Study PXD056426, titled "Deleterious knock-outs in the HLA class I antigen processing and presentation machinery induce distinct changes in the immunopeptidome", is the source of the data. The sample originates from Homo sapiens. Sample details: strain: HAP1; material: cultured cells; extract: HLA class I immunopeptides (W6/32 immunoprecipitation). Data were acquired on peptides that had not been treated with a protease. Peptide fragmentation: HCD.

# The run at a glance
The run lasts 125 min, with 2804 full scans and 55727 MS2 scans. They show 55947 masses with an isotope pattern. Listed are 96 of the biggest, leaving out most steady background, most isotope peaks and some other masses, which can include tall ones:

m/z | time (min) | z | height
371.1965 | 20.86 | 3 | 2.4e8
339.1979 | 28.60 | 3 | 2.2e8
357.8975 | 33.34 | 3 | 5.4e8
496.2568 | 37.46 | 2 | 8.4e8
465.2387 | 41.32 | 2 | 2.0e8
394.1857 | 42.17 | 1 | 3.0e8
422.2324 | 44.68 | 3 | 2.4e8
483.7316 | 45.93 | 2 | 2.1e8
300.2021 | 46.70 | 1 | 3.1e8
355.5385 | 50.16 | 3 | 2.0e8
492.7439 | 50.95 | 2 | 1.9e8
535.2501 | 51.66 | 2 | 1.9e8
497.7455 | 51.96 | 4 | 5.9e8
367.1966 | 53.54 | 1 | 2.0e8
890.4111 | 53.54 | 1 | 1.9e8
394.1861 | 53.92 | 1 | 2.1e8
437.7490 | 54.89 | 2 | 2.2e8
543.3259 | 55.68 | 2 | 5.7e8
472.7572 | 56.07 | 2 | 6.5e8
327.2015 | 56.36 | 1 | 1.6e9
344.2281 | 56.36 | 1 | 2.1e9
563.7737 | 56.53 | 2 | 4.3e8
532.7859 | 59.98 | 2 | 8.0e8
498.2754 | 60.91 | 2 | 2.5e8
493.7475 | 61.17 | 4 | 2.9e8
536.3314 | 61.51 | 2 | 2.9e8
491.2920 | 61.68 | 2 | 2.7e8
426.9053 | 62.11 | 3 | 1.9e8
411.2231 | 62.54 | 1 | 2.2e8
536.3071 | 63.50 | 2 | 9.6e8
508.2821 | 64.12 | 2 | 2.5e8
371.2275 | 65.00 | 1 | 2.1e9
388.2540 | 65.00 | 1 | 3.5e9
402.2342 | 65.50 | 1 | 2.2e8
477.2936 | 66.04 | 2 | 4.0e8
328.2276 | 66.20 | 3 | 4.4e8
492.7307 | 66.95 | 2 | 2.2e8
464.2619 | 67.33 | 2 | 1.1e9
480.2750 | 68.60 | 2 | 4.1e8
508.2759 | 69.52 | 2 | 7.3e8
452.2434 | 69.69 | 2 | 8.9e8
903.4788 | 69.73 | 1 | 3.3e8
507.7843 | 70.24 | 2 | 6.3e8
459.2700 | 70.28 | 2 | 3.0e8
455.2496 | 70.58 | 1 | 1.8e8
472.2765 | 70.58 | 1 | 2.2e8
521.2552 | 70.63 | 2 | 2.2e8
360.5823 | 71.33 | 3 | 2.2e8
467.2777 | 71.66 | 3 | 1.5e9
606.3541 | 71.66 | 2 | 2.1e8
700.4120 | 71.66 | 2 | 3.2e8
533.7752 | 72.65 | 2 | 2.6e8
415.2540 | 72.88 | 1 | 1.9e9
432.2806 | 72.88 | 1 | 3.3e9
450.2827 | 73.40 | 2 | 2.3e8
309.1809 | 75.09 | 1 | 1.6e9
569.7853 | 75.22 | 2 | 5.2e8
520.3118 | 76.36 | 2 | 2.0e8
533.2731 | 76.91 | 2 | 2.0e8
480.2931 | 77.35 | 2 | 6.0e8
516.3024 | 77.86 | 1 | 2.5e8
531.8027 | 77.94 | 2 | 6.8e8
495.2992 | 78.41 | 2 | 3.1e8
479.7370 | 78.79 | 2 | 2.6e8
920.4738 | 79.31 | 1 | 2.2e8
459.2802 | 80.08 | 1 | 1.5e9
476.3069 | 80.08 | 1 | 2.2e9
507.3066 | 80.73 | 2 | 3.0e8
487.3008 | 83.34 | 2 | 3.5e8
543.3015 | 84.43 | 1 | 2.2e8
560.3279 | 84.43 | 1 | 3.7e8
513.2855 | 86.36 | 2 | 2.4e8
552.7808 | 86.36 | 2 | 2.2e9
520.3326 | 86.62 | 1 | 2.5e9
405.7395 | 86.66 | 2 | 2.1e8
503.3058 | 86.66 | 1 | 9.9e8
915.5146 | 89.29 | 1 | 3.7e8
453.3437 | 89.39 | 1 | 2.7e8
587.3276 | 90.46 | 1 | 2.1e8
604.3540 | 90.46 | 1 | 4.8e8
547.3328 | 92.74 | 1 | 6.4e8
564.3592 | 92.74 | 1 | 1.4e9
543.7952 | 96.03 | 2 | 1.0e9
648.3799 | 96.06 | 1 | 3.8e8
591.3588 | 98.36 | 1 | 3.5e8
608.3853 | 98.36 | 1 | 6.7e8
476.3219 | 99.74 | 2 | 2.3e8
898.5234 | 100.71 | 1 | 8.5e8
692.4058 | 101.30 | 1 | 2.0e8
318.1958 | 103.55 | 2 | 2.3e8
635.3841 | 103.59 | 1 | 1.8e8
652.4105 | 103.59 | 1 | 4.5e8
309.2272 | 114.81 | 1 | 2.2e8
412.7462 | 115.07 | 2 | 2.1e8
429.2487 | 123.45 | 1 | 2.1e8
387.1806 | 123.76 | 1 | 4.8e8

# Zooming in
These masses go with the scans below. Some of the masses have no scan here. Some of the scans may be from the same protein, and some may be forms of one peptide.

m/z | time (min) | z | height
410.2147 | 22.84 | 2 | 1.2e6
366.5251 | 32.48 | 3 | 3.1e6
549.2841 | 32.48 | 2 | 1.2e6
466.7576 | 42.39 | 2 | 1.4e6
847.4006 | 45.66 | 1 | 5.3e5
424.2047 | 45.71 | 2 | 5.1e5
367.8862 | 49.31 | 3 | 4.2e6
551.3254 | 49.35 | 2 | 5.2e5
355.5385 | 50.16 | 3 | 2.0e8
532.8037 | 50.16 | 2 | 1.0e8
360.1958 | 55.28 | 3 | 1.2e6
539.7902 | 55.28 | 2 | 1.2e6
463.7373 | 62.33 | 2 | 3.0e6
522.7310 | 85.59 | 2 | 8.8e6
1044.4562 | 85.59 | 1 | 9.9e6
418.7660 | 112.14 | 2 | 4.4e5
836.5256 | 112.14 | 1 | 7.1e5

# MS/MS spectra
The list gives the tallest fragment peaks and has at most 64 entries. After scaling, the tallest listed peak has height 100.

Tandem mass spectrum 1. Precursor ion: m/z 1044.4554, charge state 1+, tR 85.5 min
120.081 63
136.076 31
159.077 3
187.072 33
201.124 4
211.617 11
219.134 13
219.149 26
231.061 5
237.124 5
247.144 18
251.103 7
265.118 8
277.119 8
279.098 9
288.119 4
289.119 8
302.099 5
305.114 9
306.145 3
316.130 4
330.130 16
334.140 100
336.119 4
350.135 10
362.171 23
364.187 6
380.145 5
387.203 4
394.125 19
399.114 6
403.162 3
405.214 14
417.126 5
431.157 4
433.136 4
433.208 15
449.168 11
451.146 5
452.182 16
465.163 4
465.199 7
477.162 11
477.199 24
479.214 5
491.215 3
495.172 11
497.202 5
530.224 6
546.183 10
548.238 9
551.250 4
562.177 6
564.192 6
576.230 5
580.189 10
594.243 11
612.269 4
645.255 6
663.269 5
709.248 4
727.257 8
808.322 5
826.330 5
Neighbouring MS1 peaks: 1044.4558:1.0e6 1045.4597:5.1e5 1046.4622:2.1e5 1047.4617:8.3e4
Rank 1: GEFVDDYTV - very strong
Source protein: 26S proteasome non-ATPase regulatory subunit 14 (PSMD14, O00487)
Assignments: F immonium at 120.081 | Y immonium at 136.076 | a2 at 159.077 | b2 at 187.072 | y2-H2O at 201.124 | y2 at 219.134 | FV-CO internal at 219.149 | DD internal at 231.061 | YT-CO internal at 237.124 | FV internal at 247.144 | DY-CO internal at 251.103 | YT internal at 265.118 | EF internal at 277.119 | DY internal at 279.098 | a3 at 306.145 | VDD internal at 330.130 | b3 at 334.140 | FVD internal at 362.171 | y3-H2O at 364.187 | DYT internal at 380.145 | DDY internal at 394.125 | a4 at 405.214 | b4 at 433.208 | FVDD internal at 477.199 | y4-H2O at 479.214 | EFVD internal at 491.215 | DDYT internal at 495.172 | b5-H2O at 530.224 | b5 at 548.238 | y5-H2O at 594.243 | b6-H2O at 645.255 | b6 at 663.269 | b7-H2O at 808.322 | b7 at 826.330

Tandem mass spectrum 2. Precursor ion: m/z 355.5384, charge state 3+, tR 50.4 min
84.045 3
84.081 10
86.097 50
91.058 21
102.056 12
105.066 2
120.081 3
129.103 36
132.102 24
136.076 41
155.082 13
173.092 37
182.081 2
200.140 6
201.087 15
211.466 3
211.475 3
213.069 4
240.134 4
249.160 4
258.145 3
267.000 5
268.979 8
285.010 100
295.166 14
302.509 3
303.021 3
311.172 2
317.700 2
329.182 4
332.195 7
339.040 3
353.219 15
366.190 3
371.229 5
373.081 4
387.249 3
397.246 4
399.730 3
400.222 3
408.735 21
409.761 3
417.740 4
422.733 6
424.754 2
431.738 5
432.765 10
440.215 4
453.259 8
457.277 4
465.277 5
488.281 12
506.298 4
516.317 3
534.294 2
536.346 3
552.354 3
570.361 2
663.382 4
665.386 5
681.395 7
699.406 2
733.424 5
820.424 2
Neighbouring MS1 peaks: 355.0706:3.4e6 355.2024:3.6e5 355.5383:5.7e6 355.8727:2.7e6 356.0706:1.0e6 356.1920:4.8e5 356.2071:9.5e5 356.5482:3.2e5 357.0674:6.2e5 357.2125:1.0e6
Rank 1: AEAKEKIYL - very strong
Source protein: Leucine--tRNA ligase, cytoplasmic (LARS1, Q9P2J5)
Assignments: E-H2O immonium at 84.045 | K-NH3 immonium at 84.081 | L/I immonium at 86.097 | E immonium at 102.056 | y1 at 132.102 | Y immonium at 136.076 | a2 at 173.092 | b2 at 201.087 | y2 at 295.166 | b6 2+ at 329.182 | EKI-H2O internal at 353.219 | EKI internal at 371.229 | y6 2+ at 397.246 | b4 at 400.222 | y7 2+ at 432.765 | AKEK internal at 457.277 | y8-H2O 2+ at 488.281 | EKIY internal at 534.294 | y4 at 536.346 | y5 at 665.386

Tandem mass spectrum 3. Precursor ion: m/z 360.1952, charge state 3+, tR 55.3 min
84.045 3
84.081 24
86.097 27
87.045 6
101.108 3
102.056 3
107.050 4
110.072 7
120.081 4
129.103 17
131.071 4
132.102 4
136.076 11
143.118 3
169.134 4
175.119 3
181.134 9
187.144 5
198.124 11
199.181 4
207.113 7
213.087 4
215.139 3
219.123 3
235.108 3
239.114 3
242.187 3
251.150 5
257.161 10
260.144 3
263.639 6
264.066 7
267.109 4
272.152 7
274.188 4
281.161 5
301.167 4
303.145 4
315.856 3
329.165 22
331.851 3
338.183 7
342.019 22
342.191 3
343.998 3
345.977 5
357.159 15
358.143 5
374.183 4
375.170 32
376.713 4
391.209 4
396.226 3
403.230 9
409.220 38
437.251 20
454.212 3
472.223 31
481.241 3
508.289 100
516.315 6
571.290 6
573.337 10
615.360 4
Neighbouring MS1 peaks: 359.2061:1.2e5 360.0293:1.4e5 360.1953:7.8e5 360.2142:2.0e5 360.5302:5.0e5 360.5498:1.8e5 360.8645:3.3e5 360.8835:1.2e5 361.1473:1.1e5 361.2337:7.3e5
Rank 1: KMDPVAYRV - very strong
Source protein: Glutamine--tRNA ligase (QARS1, P47897)
Assignments: K-NH3 immonium at 84.081 | a1 at 101.108 | Y immonium at 136.076 | AY-CO internal at 207.113 | DP internal at 213.087 | AY internal at 235.108 | y2-NH3 at 257.161 | b2 at 260.144 | y2 at 274.188 | b3-H2O at 357.159 | b3-NH3 at 358.143 | b3 at 375.170 | AYR internal at 391.209 | y3 at 437.251 | b4-H2O at 454.212 | b4 at 472.223 | y4 at 508.289 | b5 at 571.290

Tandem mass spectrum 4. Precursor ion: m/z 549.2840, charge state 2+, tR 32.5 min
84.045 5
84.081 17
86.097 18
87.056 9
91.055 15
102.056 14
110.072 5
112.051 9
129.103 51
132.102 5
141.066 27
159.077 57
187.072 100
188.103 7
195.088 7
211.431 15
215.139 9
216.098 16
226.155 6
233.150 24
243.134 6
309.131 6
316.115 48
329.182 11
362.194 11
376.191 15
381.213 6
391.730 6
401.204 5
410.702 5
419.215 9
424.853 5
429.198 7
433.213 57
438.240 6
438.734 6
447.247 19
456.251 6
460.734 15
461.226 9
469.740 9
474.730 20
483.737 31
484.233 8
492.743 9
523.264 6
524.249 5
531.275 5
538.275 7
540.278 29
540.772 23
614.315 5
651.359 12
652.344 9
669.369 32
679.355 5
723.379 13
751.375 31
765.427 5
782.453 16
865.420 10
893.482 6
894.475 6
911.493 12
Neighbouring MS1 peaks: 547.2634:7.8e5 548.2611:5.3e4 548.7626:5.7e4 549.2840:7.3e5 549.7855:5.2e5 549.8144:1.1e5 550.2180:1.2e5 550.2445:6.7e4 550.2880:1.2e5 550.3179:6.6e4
Rank 1: GEELKGHNTL - very strong
Source protein: Glutamine--tRNA ligase (QARS1, P47897)
Assignments: E-H2O immonium at 84.045 | K-NH3 immonium at 84.081 | L/I immonium at 86.097 | N immonium at 87.056 | E immonium at 102.056 | H immonium at 110.072 | y1 at 132.102 | a2 at 159.077 | b2 at 187.072 | NT-CO internal at 188.103 | GH internal at 195.088 | y2-H2O at 215.139 | NT internal at 216.098 | y2 at 233.150 | EL internal at 243.134 | GHN internal at 309.131 | b3 at 316.115 | y3-H2O at 329.182 | b7 2+ at 376.191 | y7 2+ at 391.730 | a4 at 401.204 | b4 at 429.198 | b8 2+ at 433.213 | y8-H2O 2+ at 447.247 | y8 2+ at 456.251 | b9-H2O 2+ at 474.730 | b9 2+ at 483.737 | y5-H2O at 523.264 | y5-NH3 at 524.249 | p-H2O 2+ at 540.278 | p-NH3 2+ at 540.772 | b6 at 614.315 | y6-H2O at 651.359 | y6-NH3 at 652.344 | y6 at 669.369 | a7 at 723.379 | b7 at 751.375 | y7-NH3 at 765.427 | y7 at 782.453 | b8 at 865.420 | y8-H2O at 893.482 | y8-NH3 at 894.475 | y8 at 911.493

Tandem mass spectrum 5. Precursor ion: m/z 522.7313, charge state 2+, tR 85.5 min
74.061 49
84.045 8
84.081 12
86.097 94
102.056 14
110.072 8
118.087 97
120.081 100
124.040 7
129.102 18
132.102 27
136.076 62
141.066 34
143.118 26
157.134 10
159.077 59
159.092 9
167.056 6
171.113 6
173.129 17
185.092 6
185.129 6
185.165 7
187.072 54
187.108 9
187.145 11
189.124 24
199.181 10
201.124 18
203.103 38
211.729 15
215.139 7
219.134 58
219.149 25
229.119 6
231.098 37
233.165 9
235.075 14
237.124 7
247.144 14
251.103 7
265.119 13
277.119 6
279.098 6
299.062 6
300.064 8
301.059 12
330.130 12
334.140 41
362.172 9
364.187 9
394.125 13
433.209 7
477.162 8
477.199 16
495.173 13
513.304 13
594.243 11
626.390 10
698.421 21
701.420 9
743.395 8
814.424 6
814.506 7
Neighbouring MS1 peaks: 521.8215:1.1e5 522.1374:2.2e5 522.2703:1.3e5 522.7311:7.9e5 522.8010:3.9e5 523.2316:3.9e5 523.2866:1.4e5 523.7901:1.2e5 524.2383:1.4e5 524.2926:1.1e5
Same neutral mass as scan 1, in a different charge state and at about the same time. Shared peaks include scan 1's b2, b3, b4 and y2.
Rank 1: GEFVDDYTV - very strong
Source protein: 26S proteasome non-ATPase regulatory subunit 14 (PSMD14, O00487)
Assignments: T immonium at 74.061 | E-H2O immonium at 84.045 | E immonium at 102.056 | y1 at 118.087 | F immonium at 120.081 | Y immonium at 136.076 | a2 at 159.077 | b2 at 187.072 | y2-H2O at 201.124 | y2 at 219.134 | VDD internal at 330.130 | b3 at 334.140 | FVD internal at 362.172 | y3-H2O at 364.187 | DDY internal at 394.125 | b4 at 433.209 | FVDD internal at 477.199 | DDYT internal at 495.173 | y5-H2O at 594.243

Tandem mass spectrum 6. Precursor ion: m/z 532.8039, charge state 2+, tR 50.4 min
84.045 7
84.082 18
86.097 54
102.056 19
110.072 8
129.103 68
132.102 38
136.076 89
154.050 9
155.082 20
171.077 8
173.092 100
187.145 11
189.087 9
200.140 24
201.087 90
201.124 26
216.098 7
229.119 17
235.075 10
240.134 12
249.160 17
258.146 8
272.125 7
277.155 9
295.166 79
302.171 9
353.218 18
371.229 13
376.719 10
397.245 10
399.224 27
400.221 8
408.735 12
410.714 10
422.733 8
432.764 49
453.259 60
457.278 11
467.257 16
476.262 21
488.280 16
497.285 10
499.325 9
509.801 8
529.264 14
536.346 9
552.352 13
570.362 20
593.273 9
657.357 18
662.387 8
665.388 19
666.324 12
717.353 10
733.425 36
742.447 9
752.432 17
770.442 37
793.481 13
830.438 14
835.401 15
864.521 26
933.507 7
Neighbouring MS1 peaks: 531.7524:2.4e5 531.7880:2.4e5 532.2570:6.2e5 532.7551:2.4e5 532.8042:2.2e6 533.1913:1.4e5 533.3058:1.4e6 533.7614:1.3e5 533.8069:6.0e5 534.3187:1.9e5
The same neutral mass as scan 2, at another charge and at about the same time. Recurring here: scan 2's b2, b4, y1, y2, y4, y5, y6 2+ and y7 2+.
Rank 1: AEAKEKIYL - very strong
Source protein: Leucine--tRNA ligase, cytoplasmic (LARS1, Q9P2J5)
Assignments: E-H2O immonium at 84.045 | K-NH3 immonium at 84.082 | L/I immonium at 86.097 | E immonium at 102.056 | y1 at 132.102 | Y immonium at 136.076 | a2 at 173.092 | AK internal at 200.140 | b2 at 201.087 | KE-H2O internal at 240.134 | KE internal at 258.146 | b3 at 272.125 | y2-H2O at 277.155 | y2 at 295.166 | EKI-H2O internal at 353.218 | EKI internal at 371.229 | b7-H2O 2+ at 376.719 | y6 2+ at 397.245 | b4 at 400.221 | y7 2+ at 432.764 | AKEK internal at 457.278 | b8 2+ at 467.257 | y8-H2O 2+ at 488.280 | y8 2+ at 497.285 | KEKI internal at 499.325 | b5 at 529.264 | y4 at 536.346 | b6 at 657.357 | y5 at 665.388 | a7 at 742.447 | b7-H2O at 752.432 | b7 at 770.442 | y6 at 793.481 | y7 at 864.521 | b8 at 933.507

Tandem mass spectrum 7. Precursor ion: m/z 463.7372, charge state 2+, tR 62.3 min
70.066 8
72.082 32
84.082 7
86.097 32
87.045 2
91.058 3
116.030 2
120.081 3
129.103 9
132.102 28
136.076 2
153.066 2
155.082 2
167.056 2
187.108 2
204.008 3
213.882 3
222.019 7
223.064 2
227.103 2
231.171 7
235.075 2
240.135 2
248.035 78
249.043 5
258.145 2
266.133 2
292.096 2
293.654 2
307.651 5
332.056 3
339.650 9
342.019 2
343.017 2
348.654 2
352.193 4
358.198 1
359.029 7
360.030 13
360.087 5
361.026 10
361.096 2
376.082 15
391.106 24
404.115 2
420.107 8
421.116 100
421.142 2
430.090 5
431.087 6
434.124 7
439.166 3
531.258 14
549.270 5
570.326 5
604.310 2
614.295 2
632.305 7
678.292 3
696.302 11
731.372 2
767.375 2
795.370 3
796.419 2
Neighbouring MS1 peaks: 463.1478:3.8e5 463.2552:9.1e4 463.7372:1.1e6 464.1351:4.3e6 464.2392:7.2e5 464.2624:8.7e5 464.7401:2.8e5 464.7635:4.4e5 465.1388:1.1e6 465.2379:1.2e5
Rank 1: KEFGSM(+15.99)VL - strong
Source protein: Replication factor C subunit 5 (RFC5, P40937)
Assignments: V immonium at 72.082 | K-NH3 immonium at 84.082 | L/I immonium at 86.097 | F immonium at 120.081 | y1 at 132.102 | y2 at 231.171 | b2-H2O at 240.135 | b2 at 258.145 | b5-H2O 2+ at 266.133 | GSM(+15.99) internal at 292.096 | b6-H2O 2+ at 339.650 | b6 2+ at 348.654 | FGSM(+15.99) internal at 439.166 | b5-H2O at 531.258 | b5 at 549.270 | b6-CH4SO at 632.305 | b6-H2O at 678.292 | b6 at 696.302 | b7-CH4SO at 731.372 | a7 at 767.375 | b7 at 795.370

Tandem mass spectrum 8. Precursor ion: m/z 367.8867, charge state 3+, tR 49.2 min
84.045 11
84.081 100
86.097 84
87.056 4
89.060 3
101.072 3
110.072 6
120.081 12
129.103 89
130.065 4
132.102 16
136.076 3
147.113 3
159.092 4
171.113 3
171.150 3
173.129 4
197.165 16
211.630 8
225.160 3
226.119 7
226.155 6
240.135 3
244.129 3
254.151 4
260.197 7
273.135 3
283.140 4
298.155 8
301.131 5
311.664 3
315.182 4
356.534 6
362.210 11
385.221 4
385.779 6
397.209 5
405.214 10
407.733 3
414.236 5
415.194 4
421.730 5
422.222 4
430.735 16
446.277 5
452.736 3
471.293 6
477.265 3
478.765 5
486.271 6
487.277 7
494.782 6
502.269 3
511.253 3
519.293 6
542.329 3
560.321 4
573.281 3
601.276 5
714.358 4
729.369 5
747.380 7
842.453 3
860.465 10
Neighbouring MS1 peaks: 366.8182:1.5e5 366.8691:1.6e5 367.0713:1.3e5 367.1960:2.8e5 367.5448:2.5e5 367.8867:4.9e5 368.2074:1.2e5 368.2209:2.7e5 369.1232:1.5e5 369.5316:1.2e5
Rank 1: KIGDKNWKI - very strong
Source protein: Cytoskeleton-associated protein 5 (CKAP5, Q14008)
Assignments: K-NH3 immonium at 84.081 | L/I immonium at 86.097 | N immonium at 87.056 | y1 at 132.102 | W immonium at 159.092 | b2-NH3 at 225.160 | y2 at 260.197 | p-NH3 3+ at 362.210 | b4-NH3 at 397.209 | b4 at 414.236 | GDKN internal at 415.194 | b7 2+ at 421.730 | y7-NH3 2+ at 422.222 | y7 2+ at 430.735 | y3 at 446.277 | b8-NH3 2+ at 477.265 | y8-NH3 2+ at 478.765 | y8 2+ at 487.277 | b5 at 542.329 | y4 at 560.321 | b7 at 842.453 | y7 at 860.465

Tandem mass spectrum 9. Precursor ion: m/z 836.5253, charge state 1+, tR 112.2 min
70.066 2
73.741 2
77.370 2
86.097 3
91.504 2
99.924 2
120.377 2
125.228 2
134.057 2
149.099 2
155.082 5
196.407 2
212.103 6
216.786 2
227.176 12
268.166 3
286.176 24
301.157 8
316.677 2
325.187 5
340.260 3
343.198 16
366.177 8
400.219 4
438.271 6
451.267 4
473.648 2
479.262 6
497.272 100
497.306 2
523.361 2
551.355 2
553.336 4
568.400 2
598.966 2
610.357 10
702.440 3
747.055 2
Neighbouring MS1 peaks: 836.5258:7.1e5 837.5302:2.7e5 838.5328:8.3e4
Rank 1: ILLPGGPGL - very strong
Source protein: Spermatid perinuclear RNA-binding protein (STRBP, Q96SI9)
Assignments: P immonium at 70.066 | L/I immonium at 86.097 | PG internal at 155.082 | PGG internal at 212.103 | b2 at 227.176 | y3-H2O at 268.166 | y3 at 286.176 | y4-H2O at 325.187 | b3 at 340.260 | y4 at 343.198 | PGGPG internal at 366.177 | y5 at 400.219 | y6 at 497.272 | a6 at 523.361 | b6 at 551.355 | y7 at 610.357

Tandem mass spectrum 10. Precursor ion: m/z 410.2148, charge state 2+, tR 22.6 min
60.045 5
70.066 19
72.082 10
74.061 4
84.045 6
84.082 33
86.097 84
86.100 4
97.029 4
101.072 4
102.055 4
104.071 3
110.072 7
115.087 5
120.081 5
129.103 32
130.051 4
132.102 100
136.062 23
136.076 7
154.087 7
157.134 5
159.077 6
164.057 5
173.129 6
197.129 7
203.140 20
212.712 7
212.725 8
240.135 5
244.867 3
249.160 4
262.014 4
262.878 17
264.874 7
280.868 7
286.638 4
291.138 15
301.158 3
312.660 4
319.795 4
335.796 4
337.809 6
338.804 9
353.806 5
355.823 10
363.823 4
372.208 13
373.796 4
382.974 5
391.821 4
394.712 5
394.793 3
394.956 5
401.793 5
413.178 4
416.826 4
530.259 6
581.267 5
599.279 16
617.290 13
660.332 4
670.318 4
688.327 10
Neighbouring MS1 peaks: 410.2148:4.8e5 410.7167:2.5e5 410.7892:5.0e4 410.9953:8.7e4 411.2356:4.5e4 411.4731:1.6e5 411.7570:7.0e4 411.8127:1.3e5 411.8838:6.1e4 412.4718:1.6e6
Rank 1: KEGAGSSAL - strong
Source protein: Spermatid perinuclear RNA-binding protein (STRBP, Q96SI9)
Assignments: S immonium at 60.045 | E-H2O immonium at 84.045 | K-NH3 immonium at 84.082 | L/I immonium at 86.097 | E immonium at 102.055 | y1 at 132.102 | y2 at 203.140 | b2-H2O at 240.135 | b6 at 530.259 | b7-H2O at 599.279 | b7 at 617.290 | a8 at 660.332 | b8-H2O at 670.318 | b8 at 688.327

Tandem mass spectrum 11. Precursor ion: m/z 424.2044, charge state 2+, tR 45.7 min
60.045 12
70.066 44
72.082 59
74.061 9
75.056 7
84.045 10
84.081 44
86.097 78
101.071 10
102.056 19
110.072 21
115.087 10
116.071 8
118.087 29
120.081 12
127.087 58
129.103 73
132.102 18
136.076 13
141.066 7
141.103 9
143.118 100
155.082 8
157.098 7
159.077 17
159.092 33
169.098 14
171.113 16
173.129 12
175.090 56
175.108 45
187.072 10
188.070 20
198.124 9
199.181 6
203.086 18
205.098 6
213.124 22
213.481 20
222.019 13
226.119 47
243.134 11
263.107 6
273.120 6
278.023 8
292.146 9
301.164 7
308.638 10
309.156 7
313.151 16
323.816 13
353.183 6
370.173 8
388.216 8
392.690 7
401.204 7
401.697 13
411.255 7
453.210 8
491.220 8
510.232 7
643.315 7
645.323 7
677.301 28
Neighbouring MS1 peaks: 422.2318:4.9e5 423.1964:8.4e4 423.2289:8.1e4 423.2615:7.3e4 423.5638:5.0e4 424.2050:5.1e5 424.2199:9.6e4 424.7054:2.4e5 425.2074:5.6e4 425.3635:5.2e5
Rank 1: AMPQSGTGV - strong
Source protein: 26S proteasome non-ATPase regulatory subunit 14 (PSMD14, O00487)
Assignments: S immonium at 60.045 | P immonium at 70.066 | V immonium at 72.082 | T immonium at 74.061 | Q-NH3 immonium at 84.045 | Q immonium at 101.071 | y1 at 118.087 | y2-H2O at 157.098 | a2 at 175.090 | y2 at 175.108 | b2 at 203.086 | QSG internal at 273.120 | PQS internal at 313.151 | PQSG internal at 370.173 | y7 at 645.323

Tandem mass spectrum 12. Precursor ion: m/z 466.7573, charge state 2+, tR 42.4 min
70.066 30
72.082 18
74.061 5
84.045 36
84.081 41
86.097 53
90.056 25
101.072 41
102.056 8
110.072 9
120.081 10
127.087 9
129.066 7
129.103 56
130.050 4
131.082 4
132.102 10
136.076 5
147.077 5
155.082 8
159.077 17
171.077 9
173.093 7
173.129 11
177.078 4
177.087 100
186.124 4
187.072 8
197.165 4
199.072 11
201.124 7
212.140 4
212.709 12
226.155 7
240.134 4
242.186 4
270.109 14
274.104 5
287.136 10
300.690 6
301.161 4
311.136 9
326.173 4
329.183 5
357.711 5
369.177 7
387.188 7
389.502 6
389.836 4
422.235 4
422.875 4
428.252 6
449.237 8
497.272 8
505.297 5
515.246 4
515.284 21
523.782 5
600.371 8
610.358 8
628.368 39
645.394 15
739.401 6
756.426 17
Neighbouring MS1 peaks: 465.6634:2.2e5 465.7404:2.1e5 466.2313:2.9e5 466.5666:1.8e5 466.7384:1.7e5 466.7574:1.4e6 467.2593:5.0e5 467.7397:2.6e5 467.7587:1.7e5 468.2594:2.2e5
Rank 1: KLGESLQSA - very strong
Source protein: Kinesin-like protein KIF20A (KIF20A, O95235)
Assignments: E-H2O immonium at 84.045 | K-NH3 immonium at 84.081 | L/I immonium at 86.097 | y1 at 90.056 | Q immonium at 101.072 | E immonium at 102.056 | y2-H2O at 159.077 | y2 at 177.087 | b2 at 242.186 | GES internal at 274.104 | y3-H2O at 287.136 | SLQ internal at 329.183 | LGES internal at 387.188 | b8 2+ at 422.235 | b4 at 428.252 | b5-H2O at 497.272 | b5 at 515.284 | a6 at 600.371 | b6-H2O at 610.358 | b6 at 628.368 | b7-NH3 at 739.401 | b7 at 756.426

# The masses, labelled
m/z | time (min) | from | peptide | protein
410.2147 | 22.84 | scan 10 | KEGAGSSAL | STRBP
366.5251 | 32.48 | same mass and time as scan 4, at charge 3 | GEELKGHNTL | QARS1
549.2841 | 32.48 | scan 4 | GEELKGHNTL | QARS1
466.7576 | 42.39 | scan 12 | KLGESLQSA | KIF20A
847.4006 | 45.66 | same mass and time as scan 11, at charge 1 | AMPQSGTGV | PSMD14
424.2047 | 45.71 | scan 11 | AMPQSGTGV | PSMD14
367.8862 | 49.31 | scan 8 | KIGDKNWKI | CKAP5
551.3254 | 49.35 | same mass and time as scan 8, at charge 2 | KIGDKNWKI | CKAP5
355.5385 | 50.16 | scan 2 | AEAKEKIYL | LARS1
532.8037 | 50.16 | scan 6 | AEAKEKIYL | LARS1
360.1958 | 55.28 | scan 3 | KMDPVAYRV | QARS1
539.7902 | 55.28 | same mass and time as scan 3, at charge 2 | KMDPVAYRV | QARS1
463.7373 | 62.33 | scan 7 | KEFGSM(+15.99)VL | RFC5
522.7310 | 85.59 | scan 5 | GEFVDDYTV | PSMD14
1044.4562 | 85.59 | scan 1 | GEFVDDYTV | PSMD14
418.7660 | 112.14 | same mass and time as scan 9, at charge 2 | ILLPGGPGL | STRBP
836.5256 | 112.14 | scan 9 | ILLPGGPGL | STRBP

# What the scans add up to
- Scans 1, 5 and 11: 2 peptides of 26S proteasome non-ATPase regulatory subunit 14 (PSMD14, O00487). These scans cover residues 59-67 and 74-82 of its 310 residues.
- Scans 3 and 4: 2 peptides of Glutamine--tRNA ligase (QARS1, P47897). These scans cover residues 362-371 and 412-420 of its 775 residues.
- Scans 9 and 10: 2 peptides of Spermatid perinuclear RNA-binding protein (STRBP, Q96SI9). These scans cover residues 275-283 and 347-355 of its 672 residues.